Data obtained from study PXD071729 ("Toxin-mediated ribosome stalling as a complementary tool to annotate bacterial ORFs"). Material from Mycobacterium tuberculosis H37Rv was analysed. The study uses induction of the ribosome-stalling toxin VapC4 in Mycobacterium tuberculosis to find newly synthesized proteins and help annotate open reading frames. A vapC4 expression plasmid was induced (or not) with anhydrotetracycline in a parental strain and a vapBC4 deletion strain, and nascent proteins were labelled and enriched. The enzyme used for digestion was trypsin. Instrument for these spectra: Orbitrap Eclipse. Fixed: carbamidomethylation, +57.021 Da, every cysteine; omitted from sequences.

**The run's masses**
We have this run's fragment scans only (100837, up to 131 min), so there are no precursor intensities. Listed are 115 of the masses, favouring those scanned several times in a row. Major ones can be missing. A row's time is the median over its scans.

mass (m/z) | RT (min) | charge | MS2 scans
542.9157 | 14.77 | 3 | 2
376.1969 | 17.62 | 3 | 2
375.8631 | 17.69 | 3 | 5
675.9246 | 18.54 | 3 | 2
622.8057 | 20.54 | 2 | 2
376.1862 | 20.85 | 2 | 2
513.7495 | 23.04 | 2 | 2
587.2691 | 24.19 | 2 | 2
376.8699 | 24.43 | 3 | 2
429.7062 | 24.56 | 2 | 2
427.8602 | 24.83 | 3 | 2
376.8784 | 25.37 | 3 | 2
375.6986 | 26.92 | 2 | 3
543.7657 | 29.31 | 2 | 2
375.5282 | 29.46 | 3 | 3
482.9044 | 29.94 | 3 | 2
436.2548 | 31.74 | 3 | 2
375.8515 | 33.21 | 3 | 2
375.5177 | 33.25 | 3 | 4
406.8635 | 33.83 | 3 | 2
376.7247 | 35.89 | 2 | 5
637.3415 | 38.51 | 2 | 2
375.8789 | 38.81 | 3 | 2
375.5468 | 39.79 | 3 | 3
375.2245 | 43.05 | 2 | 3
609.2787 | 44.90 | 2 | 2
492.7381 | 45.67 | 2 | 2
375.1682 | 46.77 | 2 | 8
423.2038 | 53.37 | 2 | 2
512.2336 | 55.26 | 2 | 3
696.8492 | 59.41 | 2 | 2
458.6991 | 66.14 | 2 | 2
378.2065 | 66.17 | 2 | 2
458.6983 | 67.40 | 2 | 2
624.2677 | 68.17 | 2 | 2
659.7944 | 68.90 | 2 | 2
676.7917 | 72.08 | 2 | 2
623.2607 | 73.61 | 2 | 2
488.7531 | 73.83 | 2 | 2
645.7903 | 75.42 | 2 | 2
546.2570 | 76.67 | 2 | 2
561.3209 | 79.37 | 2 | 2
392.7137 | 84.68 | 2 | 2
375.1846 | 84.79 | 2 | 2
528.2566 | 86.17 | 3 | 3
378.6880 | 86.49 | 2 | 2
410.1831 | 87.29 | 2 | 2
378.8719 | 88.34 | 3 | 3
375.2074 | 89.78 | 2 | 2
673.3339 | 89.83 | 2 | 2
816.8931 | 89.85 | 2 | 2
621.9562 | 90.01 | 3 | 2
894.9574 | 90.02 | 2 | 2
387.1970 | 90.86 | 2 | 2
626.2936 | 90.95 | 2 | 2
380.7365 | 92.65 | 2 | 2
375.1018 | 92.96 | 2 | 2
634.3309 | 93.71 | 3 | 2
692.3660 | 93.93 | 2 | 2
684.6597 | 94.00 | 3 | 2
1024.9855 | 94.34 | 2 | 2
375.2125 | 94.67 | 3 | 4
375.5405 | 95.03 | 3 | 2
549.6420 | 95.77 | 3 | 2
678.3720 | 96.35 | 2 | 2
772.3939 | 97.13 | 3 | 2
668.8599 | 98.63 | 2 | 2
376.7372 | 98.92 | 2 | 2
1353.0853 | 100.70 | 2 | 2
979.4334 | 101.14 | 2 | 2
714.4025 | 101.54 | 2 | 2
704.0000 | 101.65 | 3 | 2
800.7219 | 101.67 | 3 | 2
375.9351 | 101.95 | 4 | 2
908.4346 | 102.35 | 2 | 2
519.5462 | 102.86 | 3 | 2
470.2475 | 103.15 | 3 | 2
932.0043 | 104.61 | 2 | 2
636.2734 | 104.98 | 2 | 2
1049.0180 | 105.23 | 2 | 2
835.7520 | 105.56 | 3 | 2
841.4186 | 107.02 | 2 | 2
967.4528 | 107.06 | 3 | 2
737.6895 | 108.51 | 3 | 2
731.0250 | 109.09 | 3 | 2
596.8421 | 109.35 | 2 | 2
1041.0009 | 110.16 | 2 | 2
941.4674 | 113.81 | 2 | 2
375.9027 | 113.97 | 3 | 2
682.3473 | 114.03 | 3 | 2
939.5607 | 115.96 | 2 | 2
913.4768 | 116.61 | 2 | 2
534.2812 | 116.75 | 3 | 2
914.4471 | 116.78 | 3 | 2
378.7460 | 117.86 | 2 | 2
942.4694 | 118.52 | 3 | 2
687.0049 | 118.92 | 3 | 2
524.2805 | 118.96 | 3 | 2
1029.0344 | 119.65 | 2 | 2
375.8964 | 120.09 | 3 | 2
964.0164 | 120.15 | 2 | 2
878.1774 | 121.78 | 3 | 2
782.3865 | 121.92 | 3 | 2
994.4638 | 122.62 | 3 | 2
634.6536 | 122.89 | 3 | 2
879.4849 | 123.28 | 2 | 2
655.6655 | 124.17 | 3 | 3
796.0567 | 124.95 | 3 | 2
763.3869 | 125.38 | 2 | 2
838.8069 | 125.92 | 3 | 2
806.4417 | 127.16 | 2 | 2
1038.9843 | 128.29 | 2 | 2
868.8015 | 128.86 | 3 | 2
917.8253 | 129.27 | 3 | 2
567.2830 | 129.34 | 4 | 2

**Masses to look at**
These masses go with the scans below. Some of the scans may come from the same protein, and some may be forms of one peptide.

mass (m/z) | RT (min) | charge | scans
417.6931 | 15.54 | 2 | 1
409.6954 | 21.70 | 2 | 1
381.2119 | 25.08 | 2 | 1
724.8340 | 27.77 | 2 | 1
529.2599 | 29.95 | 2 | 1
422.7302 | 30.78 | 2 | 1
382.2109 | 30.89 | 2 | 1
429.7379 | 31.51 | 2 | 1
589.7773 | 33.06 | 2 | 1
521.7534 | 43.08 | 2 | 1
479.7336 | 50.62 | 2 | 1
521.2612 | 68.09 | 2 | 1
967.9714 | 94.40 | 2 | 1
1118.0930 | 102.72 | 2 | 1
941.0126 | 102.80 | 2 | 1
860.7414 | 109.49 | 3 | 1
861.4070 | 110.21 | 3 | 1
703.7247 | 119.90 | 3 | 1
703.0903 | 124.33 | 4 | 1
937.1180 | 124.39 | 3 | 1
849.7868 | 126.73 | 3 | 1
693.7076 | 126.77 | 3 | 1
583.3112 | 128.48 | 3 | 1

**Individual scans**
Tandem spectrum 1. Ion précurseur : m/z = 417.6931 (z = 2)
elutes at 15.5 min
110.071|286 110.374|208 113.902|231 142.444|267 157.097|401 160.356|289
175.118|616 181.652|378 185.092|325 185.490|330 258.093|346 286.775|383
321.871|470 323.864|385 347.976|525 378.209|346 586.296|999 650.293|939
Marked peaks:
175.118,y1 +R
650.293,y5
185.092,b2 +SP
586.296,y5-CH4SO
157.097,a2
Possible identities:
* SPAQM[Oxidation]ER | probable

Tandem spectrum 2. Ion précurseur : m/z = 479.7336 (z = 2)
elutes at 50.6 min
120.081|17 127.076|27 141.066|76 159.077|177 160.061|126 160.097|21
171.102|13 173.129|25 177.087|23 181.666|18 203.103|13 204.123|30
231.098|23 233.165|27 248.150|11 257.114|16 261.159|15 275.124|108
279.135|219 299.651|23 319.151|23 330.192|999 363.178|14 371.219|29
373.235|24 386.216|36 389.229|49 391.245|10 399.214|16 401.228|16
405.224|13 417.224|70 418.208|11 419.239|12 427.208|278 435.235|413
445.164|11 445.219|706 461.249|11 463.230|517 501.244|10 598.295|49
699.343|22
Marked peaks: none made
Possible identities: not identified

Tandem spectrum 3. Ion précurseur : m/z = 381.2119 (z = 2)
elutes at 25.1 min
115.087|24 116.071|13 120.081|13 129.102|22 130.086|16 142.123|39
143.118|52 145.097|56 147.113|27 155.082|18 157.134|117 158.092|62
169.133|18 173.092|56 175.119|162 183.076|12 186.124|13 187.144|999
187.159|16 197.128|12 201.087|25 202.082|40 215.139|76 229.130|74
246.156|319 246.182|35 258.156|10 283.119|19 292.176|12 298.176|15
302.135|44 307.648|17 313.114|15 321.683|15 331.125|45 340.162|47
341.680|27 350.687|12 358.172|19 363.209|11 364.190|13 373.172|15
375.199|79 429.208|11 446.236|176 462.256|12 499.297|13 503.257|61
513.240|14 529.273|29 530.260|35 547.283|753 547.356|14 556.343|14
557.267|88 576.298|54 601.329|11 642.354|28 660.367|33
Marked peaks:
175.119,y1 +R
246.156,y2 +A
375.199,y3 +E
446.236,y4 +A
547.283,y5 +T
660.367,y6 +L
215.139,b2 +TL
158.092,y1-NH3
229.130,y2-NH3
358.172,y3-NH3
429.208,y4-NH3
529.273,y5-H2O
530.260,y5-NH3
642.354,y6-H2O
321.683,y6-H2O 2+
197.128,b2-H2O
298.176,b3-H2O
187.144,a2
145.097,internal TA-CO
155.082,internal TA-H2O
173.092,internal TA
183.076,internal AE-H2O
201.087,internal AE
302.135,internal TAE
373.172,internal TAEA
Possible identities:
* TLTAEAR | secure

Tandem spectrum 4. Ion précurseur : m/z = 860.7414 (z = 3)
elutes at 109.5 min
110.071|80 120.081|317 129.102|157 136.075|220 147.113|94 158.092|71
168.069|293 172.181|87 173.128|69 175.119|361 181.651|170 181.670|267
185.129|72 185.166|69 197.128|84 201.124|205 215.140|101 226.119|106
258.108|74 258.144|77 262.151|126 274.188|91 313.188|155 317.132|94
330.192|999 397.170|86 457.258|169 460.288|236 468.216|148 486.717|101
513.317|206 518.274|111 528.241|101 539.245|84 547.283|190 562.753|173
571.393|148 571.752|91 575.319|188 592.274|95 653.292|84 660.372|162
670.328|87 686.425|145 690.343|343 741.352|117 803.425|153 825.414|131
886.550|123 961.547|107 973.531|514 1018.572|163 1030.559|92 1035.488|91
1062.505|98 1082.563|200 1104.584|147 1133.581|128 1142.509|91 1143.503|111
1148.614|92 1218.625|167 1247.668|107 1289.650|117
Marked peaks:
175.119,y1 +R
460.288,y4 +TIA
575.319,y5 +D
690.343,y6 +D
803.425,y7 +I
973.531,y9 +LG
1104.584,y10 +M
1218.625,y11 +N
1289.650,y12 +A
313.188,b3 +QAL
741.352,b9
158.092,y1-NH3
468.216,b5-NH3
539.245,b6-NH3
653.292,b8-NH3
1142.509,b14-H2O
1143.503,b14-NH3
Possible identities:
* QALGDAGGASGSTSMANMLGIDDTIAR | probable

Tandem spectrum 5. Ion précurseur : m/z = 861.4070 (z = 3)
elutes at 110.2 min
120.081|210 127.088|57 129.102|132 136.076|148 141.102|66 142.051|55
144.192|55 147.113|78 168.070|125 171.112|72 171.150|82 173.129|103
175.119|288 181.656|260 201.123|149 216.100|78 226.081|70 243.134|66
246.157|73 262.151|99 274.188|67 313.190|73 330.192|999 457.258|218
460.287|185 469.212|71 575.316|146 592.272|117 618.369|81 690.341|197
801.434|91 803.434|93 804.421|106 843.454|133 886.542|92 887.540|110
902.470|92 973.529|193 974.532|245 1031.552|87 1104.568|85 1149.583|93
Marked peaks:
175.119,y1 +R
246.157,y2 +A
460.287,y4 +TI
575.316,y5 +D
690.341,y6 +D
803.434,y7 +I
973.529,y9 +LG
1104.568,y10 +M
313.190,b3 +QAL
216.100,internal GAS
974.532,y9 isotope
Possible identities:
* QALGDAGGASGSTSMANMLGIDDTIAR picked at isotope +2 | probable

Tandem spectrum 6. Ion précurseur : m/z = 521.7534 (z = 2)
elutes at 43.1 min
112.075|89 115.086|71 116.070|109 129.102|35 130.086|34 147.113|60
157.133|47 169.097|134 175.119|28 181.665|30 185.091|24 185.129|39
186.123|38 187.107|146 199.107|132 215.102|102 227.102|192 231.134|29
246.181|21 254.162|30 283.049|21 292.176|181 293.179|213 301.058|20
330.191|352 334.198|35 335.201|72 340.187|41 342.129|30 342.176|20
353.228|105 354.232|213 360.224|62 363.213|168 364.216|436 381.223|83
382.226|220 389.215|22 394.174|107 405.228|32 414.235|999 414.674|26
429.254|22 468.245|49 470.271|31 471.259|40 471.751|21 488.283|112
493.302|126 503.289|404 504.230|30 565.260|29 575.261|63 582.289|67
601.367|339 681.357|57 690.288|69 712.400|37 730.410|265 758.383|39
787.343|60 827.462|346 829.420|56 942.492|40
Marked peaks:
175.119,y1 +R
575.261,y5
690.288,y6 +N[Deamidated]
787.343,y7 +P
394.174,y7 2+
185.129,b2 +AI
468.245,b5 +APN[Deamidated]
157.133,a2
Possible identities:
* AIAPN[Deamidated]GPMDR | uncertain

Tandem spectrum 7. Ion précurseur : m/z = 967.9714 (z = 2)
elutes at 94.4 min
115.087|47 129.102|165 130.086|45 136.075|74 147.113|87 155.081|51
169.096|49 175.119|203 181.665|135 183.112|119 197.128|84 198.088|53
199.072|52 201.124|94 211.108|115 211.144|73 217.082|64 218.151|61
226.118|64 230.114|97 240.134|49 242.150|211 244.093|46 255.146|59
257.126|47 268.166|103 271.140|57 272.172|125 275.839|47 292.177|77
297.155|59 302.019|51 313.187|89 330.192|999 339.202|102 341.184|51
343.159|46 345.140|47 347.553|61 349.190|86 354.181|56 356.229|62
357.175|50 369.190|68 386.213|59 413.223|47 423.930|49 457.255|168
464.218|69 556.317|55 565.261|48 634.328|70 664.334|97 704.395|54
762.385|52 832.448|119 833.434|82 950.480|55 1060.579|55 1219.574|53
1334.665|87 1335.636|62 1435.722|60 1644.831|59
Marked peaks:
147.113,y1 +K
218.151,y2 +A
349.190,y3 +M
464.218,y4 +D
634.328,y6 +AV
762.385,y8 +GA
242.150,b3 +AGL
313.187,b4 +A
129.102,y1-H2O
130.086,y1-NH3
201.124,y2-NH3
Possible identities:
* AGLAAADTGLNM[Oxidation]AGAAVDMAK | probable

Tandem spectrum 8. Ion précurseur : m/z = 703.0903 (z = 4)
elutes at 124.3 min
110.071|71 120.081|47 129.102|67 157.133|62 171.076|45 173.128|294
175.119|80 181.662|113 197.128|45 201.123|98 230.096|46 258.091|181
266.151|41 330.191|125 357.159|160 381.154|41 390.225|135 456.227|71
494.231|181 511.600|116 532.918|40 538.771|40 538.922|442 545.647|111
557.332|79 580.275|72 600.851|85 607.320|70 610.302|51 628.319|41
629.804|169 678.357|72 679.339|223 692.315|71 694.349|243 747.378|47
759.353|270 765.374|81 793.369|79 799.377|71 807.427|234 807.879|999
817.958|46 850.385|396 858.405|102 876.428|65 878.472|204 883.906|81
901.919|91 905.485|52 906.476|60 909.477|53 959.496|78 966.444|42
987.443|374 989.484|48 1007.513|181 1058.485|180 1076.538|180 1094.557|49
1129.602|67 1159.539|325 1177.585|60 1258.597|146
Marked peaks:
175.119,y1 +R
692.315,y5
793.369,y6 +T
850.385,y7 +G
987.443,y8 +H
494.231,y8 2+
1058.485,y9 +A
1159.539,y10 +T
580.275,y10 2+
1258.597,y11 +V
629.804,y11 2+
679.339,y12 2+ +V
759.353,y13 2+ +C
807.879,y14 2+ +P
538.922,y14 3+
858.405,y15 2+ +T
901.919,y16 2+ +S
966.444,y17 2+ +E
201.123,b2 +SL
694.349,b6
807.427,b7 +L
878.472,b8 +A
1007.513,b9 +E
1094.557,b10 +S
876.428,b16 2+
799.377,y14-NH3 2+
1076.538,b10-H2O
538.771,b10-H2O 2+
1177.585,b11-H2O
173.128,a2
230.096,internal PC-CO
258.091,internal PC
357.159,internal PCV
381.154,internal DHQ
456.227,internal PCVV
110.071,imm(H)
Possible identities:
* SLIDHQLAESTPCVVTAHGTTCQQR | secure

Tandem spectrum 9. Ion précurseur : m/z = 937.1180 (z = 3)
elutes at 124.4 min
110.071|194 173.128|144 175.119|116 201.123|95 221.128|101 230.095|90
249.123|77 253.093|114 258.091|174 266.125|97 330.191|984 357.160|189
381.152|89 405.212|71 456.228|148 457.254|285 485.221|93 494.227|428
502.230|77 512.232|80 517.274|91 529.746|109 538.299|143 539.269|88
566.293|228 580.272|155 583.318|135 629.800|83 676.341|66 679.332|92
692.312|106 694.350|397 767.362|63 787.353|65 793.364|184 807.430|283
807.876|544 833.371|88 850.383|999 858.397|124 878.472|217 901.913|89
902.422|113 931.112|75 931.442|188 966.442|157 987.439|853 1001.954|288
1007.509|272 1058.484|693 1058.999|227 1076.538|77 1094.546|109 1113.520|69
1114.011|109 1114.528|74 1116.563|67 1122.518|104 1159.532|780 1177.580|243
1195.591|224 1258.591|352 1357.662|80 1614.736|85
Same neutral mass as scan 8, at another charge and at about the same time. Shared peaks include that scan's y10 2+, y11, y11 2+, y12 2+, y14 2+, y15 2+, y16 2+ and y17 2+.
Marked peaks:
175.119,y1 +R
692.312,y5
793.364,y6 +T
850.383,y7 +G
987.439,y8 +H
494.227,y8 2+
1058.484,y9 +A
529.746,y9 2+
1159.532,y10 +T
580.272,y10 2+
1258.591,y11 +V
629.800,y11 2+
1357.662,y12 +V
679.332,y12 2+
1614.736,y14 +PC
807.876,y14 2+
858.397,y15 2+ +T
901.913,y16 2+ +S
966.442,y17 2+ +E
1001.954,y18 2+ +A
1122.518,y20 2+ +QL
201.123,b2 +SL
566.293,b5 +IDH
694.350,b6 +Q
807.430,b7 +L
878.472,b8 +A
1007.509,b9 +E
1094.546,b10 +S
1195.591,b11 +T
485.221,y8-H2O 2+
1113.520,y20-H2O 2+
1114.011,y20-NH3 2+
676.341,b6-H2O
1076.538,b10-H2O
539.269,b10-NH3 2+
1177.580,b11-H2O
767.362,b14-H2O 2+
173.128,a2
538.299,a5
931.112,parent-H2O 3+
931.442,parent-NH3 3+
230.095,internal PC-CO
253.093,internal DH
258.091,internal PC
266.125,internal HQ
357.160,internal PCV
381.152,internal DHQ
456.228,internal PCVV
110.071,imm(H)
902.422,y16 2+ isotope
Possible identities:
* SLIDHQLAESTPCVVTAHGTTCQQR | secure

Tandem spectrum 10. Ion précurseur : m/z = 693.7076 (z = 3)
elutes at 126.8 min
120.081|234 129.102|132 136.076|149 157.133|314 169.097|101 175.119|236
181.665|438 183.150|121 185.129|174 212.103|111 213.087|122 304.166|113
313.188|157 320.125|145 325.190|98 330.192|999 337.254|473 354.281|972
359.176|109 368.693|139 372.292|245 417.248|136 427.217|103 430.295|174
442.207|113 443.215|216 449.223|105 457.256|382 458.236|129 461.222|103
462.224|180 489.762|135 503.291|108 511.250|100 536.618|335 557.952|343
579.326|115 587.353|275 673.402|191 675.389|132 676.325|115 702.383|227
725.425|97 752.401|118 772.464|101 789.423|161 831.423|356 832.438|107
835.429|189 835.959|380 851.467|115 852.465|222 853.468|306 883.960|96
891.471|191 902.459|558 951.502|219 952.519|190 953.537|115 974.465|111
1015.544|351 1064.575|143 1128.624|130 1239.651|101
Marked peaks:
175.119,y1 +R
304.166,y2 +E
417.248,y3 +I
587.353,y5 +GL
702.383,y6 +D
831.423,y7 +E
902.459,y8 +A
1015.544,y9 +L
1128.624,y10 +L
835.429,y16 2+
883.960,y17 2+ +P
185.129,b2 +AL
313.188,b3 +Q
951.502,b10
1064.575,b11 +L
443.215,y8-NH3 2+
1239.651,y11-NH3
157.133,a2
212.103,internal PGG
325.190,internal PGGL
511.250,internal PGGLAD
Possible identities:
* ALQPGGLADQLLAEDGLIER | secure

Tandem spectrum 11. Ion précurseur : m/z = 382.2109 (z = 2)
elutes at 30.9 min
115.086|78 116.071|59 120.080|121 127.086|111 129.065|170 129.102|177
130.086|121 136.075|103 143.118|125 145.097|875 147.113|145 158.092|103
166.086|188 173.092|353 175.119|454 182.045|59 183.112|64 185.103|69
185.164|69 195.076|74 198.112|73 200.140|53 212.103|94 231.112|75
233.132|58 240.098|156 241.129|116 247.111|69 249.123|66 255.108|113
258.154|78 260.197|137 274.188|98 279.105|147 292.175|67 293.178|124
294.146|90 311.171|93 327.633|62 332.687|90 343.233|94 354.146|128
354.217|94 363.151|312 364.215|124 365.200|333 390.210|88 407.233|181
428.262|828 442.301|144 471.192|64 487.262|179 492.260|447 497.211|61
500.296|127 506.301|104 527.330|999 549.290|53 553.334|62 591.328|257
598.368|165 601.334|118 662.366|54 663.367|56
Marked peaks:
175.119,y1 +R
492.260,y4 +GIM[Oxidation]
591.328,y5 +V
662.366,y6 +A
173.092,b2 +TA
158.092,y1-NH3
258.154,y2-CH4SO
428.262,y4-CH4SO
527.330,y5-CH4SO
598.368,y6-CH4SO
311.171,b4-H2O
145.097,a2
Possible identities:
* TAVGIM[Oxidation]R | probable

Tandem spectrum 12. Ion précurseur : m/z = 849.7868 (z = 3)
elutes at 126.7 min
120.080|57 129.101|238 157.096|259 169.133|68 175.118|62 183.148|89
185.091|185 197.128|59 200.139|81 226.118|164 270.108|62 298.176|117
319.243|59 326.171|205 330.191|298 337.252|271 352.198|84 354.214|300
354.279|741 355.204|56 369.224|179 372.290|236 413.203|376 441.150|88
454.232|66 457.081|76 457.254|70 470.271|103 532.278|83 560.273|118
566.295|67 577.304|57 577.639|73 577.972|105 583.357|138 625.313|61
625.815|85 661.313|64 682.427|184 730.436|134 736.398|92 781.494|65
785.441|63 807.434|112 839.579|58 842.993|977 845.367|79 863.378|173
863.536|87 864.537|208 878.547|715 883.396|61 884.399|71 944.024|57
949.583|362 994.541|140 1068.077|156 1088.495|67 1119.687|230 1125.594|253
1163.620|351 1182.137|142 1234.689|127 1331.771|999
Marked peaks:
175.118,y1 +R
369.224,y3 +PP
470.271,y4 +T
583.357,y5 +L
682.427,y6 +V
781.494,y7 +V
878.547,y8 +P
949.583,y9 +A
1119.687,y11 +GI
1331.771,y13 +PD
730.436,y14 2+ +K
842.993,y17 2+ +PGA
944.024,y19 2+ +SD
994.541,y20 2+ +T
1068.077,y21 2+ +F
1125.594,y22 2+ +D
1182.137,y23 2+ +L
185.091,b2 +SP
298.176,b3 +L
413.203,b4 +D
560.273,b5 +F
661.313,b6 +T
863.378,b8 +SD
1088.495,b11 +PGA
352.198,y3-NH3
845.367,b8-H2O
157.096,a2
532.278,a5
169.133,internal PV-CO
197.128,internal PV
200.139,internal AK
226.118,internal PGA
270.108,internal DPG
326.171,internal PLD
354.214,internal PGAK
454.232,internal PDGIA
566.295,internal PGAKPD
120.080,imm(F)
Possible identities:
* SPLDFTSDPGAKPDGIAPVVLTPPR | secure

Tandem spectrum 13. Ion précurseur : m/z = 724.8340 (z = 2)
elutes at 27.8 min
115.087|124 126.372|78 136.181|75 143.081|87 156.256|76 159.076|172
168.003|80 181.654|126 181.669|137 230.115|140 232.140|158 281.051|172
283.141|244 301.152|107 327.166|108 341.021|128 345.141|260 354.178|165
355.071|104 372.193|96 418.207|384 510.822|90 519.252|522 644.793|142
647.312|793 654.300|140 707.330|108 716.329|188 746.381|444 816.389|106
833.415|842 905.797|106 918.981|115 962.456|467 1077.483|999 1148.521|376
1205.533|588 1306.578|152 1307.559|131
Marked peaks:
232.140,y2 +GR
418.207,y4 +GE
519.252,y5 +T
647.312,y6 +Q
746.381,y7 +V
833.415,y8 +S
962.456,y9 +E
1077.483,y10 +D
1148.521,y11 +A
1205.533,y12 +G
1306.578,y13 +T
143.081,b2 +AA
301.152,b4 +TG
372.193,b5 +A
816.389,y8-NH3
644.793,y13-H2O 2+
283.141,b4-H2O
354.178,b5-H2O
115.087,a2
716.329,parent-NH3 2+
159.076,internal TG
230.115,internal QT
345.141,internal TGAD
Possible identities:
* AATGADESVQTGEGR | secure

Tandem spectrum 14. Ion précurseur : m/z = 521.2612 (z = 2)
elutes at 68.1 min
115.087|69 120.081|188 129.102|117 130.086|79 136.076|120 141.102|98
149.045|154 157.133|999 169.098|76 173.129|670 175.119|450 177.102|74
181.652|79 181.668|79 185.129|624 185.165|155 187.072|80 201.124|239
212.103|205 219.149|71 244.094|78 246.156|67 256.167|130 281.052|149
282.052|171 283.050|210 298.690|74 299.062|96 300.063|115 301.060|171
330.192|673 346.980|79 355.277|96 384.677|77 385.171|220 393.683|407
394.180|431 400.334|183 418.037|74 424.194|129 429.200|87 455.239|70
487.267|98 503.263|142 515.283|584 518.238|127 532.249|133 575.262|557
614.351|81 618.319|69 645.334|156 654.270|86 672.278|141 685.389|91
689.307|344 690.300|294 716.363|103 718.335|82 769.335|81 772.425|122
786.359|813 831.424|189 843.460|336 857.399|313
Marked peaks:
175.119,y1 +R
518.238,y4 +PMD
575.262,y5 +G
689.307,y6 +N
786.359,y7 +P
393.683,y7 2+
857.399,y8 +A
429.200,y8 2+
185.129,b2 +AI
256.167,b3 +A
672.278,y6-NH3
769.335,y7-NH3
384.677,y7-H2O 2+
385.171,y7-NH3 2+
157.133,a2
141.102,internal AP-CO
169.098,internal AP
212.103,internal PN
Possible identities:
* AIAPNGPMDR | secure

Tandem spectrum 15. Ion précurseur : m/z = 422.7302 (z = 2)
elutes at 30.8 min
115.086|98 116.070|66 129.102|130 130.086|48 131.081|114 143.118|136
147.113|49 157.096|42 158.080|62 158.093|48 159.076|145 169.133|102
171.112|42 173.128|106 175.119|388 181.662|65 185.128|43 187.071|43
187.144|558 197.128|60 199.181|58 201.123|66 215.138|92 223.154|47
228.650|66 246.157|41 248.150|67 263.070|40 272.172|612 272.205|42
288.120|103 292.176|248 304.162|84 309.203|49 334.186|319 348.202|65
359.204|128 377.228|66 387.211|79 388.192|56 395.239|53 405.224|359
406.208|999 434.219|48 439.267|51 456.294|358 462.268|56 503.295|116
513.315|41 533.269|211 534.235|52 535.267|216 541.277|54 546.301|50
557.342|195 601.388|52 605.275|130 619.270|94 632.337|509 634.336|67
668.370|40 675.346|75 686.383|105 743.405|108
Marked peaks:
175.119,y1 +R
246.157,y2 +A
456.294,y4 +PL
228.650,y4 2+
557.342,y5 +T
686.383,y6 +E
743.405,y7 +G
159.076,b2 +TG
288.120,b3 +E
158.093,y1-NH3
439.267,y4-NH3
668.370,y6-H2O
131.081,a2
Possible identities:
* TGETPLAR | secure

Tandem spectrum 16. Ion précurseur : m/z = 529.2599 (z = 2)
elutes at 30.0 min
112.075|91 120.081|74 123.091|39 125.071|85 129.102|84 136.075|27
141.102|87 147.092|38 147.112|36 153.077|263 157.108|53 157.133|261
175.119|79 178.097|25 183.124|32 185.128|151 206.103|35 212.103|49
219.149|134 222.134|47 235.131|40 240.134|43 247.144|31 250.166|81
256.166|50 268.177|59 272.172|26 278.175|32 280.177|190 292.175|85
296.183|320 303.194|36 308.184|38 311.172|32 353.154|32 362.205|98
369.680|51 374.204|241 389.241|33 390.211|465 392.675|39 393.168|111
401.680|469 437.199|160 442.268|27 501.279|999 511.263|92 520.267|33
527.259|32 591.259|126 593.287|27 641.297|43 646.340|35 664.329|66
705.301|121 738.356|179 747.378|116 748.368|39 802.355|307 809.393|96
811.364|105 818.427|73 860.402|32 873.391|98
Against scan 14, the neutral mass is about 16.00 Da heavier. The peaks in common include scan 14's b2, b3 and y1. Moved by the same mass, divided by the ion's charge: scan 14's y5 to 591.259, y6 to 705.301, y7 to 802.355, y7 2+ to 401.680, y8 to 873.391.
Marked peaks:
175.119,y1 +R
591.259,y5
705.301,y6 +N
353.154,y6 2+
802.355,y7 +P
401.680,y7 2+
873.391,y8 +A
437.199,y8 2+
185.128,b2 +AI
256.166,b3 +A
157.108,y1-H2O
527.259,y5-CH4SO
738.356,y7-CH4SO
369.680,y7-CH4SO 2+
392.675,y7-H2O 2+
393.168,y7-NH3 2+
809.393,y8-CH4SO
157.133,a2
Possible identities:
* AIAPNGPM[Oxidation]DR | secure

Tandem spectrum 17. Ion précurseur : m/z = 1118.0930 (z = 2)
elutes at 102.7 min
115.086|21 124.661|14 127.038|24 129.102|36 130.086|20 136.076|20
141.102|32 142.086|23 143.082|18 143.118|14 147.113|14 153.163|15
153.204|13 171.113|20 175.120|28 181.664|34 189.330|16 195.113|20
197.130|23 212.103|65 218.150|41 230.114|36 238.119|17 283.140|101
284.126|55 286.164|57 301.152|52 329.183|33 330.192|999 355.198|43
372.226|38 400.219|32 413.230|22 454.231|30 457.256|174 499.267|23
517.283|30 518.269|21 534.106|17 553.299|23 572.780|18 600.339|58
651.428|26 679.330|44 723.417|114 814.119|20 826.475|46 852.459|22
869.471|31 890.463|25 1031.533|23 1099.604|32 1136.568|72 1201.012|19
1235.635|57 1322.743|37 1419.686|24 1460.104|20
Marked peaks:
147.113,y1 +K
218.150,y2 +A
600.339,y6
1322.743,y13
143.082,b2 +AA
230.114,b3 +S
301.152,b4 +A
400.219,b5 +V
129.102,y1-H2O
130.086,y1-NH3
212.103,b3-H2O
283.140,b4-H2O
115.086,a2
372.226,a5
Possible identities:
* AASAVVSGGPDIRPALGDPADVAK picked at isotope +1 | probable

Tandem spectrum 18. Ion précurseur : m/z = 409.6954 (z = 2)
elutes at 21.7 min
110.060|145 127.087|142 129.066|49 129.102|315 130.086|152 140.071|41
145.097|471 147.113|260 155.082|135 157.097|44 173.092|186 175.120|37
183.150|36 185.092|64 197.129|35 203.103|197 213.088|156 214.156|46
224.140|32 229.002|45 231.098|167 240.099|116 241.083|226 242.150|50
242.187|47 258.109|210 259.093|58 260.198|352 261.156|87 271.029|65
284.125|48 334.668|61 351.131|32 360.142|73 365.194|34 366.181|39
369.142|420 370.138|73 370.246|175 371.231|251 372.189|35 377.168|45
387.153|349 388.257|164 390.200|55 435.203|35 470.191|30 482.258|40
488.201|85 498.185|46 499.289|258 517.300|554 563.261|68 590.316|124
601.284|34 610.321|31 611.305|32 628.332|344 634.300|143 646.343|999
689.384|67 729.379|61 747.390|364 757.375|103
Against scan 1, this peptide measures about 16.00 Da lighter. The peaks in common include that scan's b2 and y1. Moved by the same mass: scan 1's y5 to 634.300.
Marked peaks:
175.120,y1 +R
435.203,y3 +ME
563.261,y4 +Q
634.300,y5 +A
366.181,y6 2+ +P
185.092,b2 +SP
157.097,a2
Possible identities:
* SPAQMER | probable
Looks chimeric with: ATEEQLK/2 at m/z 409.72, with y1 147.113, b2 173.092, y2 260.198, y3 388.257, y4 517.300, y5 646.343, y6 747.390

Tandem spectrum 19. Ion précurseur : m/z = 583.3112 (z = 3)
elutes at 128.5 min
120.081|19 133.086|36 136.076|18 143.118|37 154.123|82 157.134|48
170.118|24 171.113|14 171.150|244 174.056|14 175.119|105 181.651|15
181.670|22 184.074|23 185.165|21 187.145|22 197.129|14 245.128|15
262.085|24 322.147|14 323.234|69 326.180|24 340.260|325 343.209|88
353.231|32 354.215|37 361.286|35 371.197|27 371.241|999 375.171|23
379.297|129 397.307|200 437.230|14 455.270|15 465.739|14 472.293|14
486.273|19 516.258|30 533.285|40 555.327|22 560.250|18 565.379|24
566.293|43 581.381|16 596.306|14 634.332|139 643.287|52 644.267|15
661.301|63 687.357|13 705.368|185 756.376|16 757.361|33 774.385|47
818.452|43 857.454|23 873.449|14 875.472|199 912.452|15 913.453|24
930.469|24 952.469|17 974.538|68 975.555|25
Marked peaks:
175.119,y1 +R
343.209,y3 +PA
533.285,y4 +W[Trp->Kynurenin]
634.332,y5 +T
705.368,y6 +A
818.452,y7 +I
875.472,y8 +G
974.538,y9 +V
262.085,b2 +M[Oxidation]N
375.171,b3 +L
560.250,b5 +GQ
661.301,b6 +T
774.385,b7 +L
873.449,b8 +V
930.469,b9 +G
326.180,y3-NH3
516.258,y4-NH3
687.357,y6-H2O
857.454,y8-H2O
643.287,b6-H2O
644.267,b6-NH3
756.376,b7-H2O
757.361,b7-NH3
912.452,b9-H2O
913.453,b9-NH3
Possible identities:
* M[Oxidation]NLGQTLVGIATW[Trp->Kynurenin]PAR | probable

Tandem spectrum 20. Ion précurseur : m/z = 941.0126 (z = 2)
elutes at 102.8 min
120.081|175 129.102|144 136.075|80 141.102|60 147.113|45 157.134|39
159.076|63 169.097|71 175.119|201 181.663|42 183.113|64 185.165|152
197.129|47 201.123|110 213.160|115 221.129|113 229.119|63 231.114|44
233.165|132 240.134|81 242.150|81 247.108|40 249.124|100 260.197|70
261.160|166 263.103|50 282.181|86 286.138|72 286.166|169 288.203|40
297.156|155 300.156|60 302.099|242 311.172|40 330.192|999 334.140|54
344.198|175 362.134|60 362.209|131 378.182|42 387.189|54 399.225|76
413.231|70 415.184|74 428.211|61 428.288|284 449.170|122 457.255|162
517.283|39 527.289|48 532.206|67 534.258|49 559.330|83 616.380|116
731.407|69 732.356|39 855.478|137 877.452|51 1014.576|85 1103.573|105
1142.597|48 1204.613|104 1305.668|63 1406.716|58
Marked peaks:
147.113,y1 +K
260.197,y2 +L
428.288,y4 +PA
559.330,y5 +M
855.478,y8 +PAQ
1142.597,y11 +ESA
213.160,b2 +LV
399.225,b4 +AD
129.102,y1-H2O
1305.668,b13-NH3
185.165,a2
Possible identities:
* LVADLQVESAPAQMPALK | probable

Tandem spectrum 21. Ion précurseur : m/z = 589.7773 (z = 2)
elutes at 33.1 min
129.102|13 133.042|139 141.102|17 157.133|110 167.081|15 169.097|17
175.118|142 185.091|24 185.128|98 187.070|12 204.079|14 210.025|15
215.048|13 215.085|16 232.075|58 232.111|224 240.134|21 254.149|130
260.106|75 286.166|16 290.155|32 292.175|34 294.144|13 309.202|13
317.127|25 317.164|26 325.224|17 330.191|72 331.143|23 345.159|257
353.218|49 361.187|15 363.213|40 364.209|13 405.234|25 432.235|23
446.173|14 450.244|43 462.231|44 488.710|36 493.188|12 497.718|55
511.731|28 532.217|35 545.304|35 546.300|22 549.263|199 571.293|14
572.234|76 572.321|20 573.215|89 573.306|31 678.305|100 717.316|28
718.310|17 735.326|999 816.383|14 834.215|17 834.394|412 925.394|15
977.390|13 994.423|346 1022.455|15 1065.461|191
Marked peaks:
175.118,y1 +R
361.187,y3 +AD
462.231,y4 +T
549.263,y5 +S
678.305,y6 +E
735.326,y7 +G
834.394,y8 +V
994.423,y9 +C
497.718,y9 2+
1065.461,y10 +A
185.128,b2 +IA
345.159,b3 +C
717.316,b7
331.143,y6-NH3 2+
816.383,y8-H2O
977.390,y9-NH3
488.710,y9-H2O 2+
157.133,a2
317.164,a3
187.070,internal GE
204.079,internal AC-CO
232.075,internal AC
232.111,internal CV-CO
260.106,internal CV
317.127,internal CVG
446.173,internal CVGE
133.042,imm(C(cam))
Possible identities:
* IACVGESTADR | secure

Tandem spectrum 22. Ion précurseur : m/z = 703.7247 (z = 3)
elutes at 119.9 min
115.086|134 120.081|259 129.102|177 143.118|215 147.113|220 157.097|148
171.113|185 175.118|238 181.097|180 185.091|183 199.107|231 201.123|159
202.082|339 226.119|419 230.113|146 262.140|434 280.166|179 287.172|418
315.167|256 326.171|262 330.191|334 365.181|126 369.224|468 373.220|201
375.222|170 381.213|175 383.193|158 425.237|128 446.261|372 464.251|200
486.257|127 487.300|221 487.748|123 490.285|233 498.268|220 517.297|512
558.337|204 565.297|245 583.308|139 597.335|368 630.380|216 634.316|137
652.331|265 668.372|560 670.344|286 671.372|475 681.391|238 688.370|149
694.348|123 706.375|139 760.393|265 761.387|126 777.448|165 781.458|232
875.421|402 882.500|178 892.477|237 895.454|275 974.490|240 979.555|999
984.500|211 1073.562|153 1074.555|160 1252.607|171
Marked peaks:
175.118,y1 +R
369.224,y3 +PP
498.268,y4 +E
597.335,y5 +V
668.372,y6 +A
781.458,y7 +I
882.500,y8 +T
979.555,y9 +P
490.285,y9 2+
706.375,b7
688.370,b7-H2O
326.171,internal PVE
425.237,internal PVEV
Possible identities:
* LTSYGALPVEVPTIAVEPPR | probable
Looks chimeric with: SGGIVTQEAPIHVSNVM[Oxidation]VVDSDGKPTR/4 at m/z 703.11, with b3 202.082, b4 315.167, y3 373.220, y5 558.337, y7 760.393, y8 875.421, y9 974.490, y10 1073.562

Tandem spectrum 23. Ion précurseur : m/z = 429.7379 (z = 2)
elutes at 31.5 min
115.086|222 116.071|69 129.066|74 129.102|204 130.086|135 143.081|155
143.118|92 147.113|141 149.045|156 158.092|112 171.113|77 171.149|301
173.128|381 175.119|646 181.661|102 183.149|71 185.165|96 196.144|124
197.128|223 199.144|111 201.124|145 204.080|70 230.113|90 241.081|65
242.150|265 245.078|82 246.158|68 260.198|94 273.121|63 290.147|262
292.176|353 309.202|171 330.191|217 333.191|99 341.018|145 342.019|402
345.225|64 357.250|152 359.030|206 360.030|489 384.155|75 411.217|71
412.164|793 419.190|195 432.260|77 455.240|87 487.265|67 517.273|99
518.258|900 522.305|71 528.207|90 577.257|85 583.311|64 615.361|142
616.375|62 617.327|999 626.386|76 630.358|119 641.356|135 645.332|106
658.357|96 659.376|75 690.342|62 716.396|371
Marked peaks:
175.119,y1 +R
290.147,y2 +D
419.190,y3 +E
518.258,y4 +V
617.327,y5 +V
716.396,y6 +V
143.081,b2 +AA
242.150,b3 +V
158.092,y1-NH3
273.121,y2-NH3
115.086,a2
Possible identities:
* AAVVVEDR | secure

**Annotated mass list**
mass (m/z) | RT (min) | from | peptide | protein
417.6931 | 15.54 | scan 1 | SPAQM[Oxidation]ER | hemD
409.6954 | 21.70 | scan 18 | SPAQMER | hemD
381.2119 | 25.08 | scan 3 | TLTAEAR | hemD
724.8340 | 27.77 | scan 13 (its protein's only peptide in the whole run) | AATGADESVQTGEGR | accD3 (rests on one peptide)
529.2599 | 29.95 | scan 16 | AIAPNGPM[Oxidation]DR | Uncharacterized protein (P71813)
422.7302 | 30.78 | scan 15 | TGETPLAR | DUF190 domain-containing protein (P95087)
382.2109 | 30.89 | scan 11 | TAVGIM[Oxidation]R | Rv0048c (or a close relative)
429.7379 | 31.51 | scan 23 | AAVVVEDR | ERCC4 domain-containing protein (P95024)
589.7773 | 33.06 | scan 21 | IACVGESTADR | hemD
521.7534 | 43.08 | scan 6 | AIAPN[Deamidated]GPMDR (uncertain) | Uncharacterized protein (P71813), if the peptide is right
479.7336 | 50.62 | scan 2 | unknown | -
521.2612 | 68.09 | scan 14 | AIAPNGPMDR | Uncharacterized protein (P71813)
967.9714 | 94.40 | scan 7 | AGLAAADTGLNM[Oxidation]AGAAVDMAK | Uncharacterized protein (P71813)
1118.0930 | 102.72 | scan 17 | AASAVVSGGPDIRPALGDPADVAK picked at isotope +1 | hemD
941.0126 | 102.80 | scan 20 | LVADLQVESAPAQMPALK | Rv0048c (or a close relative)
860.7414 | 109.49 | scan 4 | QALGDAGGASGSTSMANMLGIDDTIAR | Uncharacterized protein (P71813)
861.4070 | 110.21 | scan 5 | QALGDAGGASGSTSMANMLGIDDTIAR picked at isotope +2 | Uncharacterized protein (P71813)
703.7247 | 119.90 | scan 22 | LTSYGALPVEVPTIAVEPPR | hemD
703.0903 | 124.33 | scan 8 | SLIDHQLAESTPCVVTAHGTTCQQR | hemD
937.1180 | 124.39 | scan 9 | SLIDHQLAESTPCVVTAHGTTCQQR | hemD
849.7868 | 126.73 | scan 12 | SPLDFTSDPGAKPDGIAPVVLTPPR | Rv0048c (or a close relative)
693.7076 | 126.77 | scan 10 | ALQPGGLADQLLAEDGLIER | Uncharacterized protein (P71813)
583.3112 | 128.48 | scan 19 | M[Oxidation]NLGQTLVGIATW[Trp->Kynurenin]PAR | Uncharacterized protein (P71813)

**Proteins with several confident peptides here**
- Scans 1, 3, 8, 9, 17, 18, 21 and 22: 6 peptides of Probable uroporphyrin-III C-methyltransferase HemD (Uroporphyrinogen III methylase) (Urogen III methylase) (SUMT) (Urogen III methylase) (UROM) (hemD, Q6MX34). These scans cover residues 87-117, 213-237, 314-340 and 383-393 of its 565 residues.
- Scans 4, 5, 7, 10, 14, 16 and 19: 5 peptides of Uncharacterized protein (Rv0756c, P71813). These scans cover residues 1-64, 81-90 and 121-140 of its 241 residues. Scan 6 may belong here too.
- Scans 11, 12 and 20: 3 peptides of Uncharacterized protein Rv0048c (Rv0048c, P9WM87). These scans cover residues 64-81, 116-140 and 221-227 of its 289 residues. Each could also come from a close relative.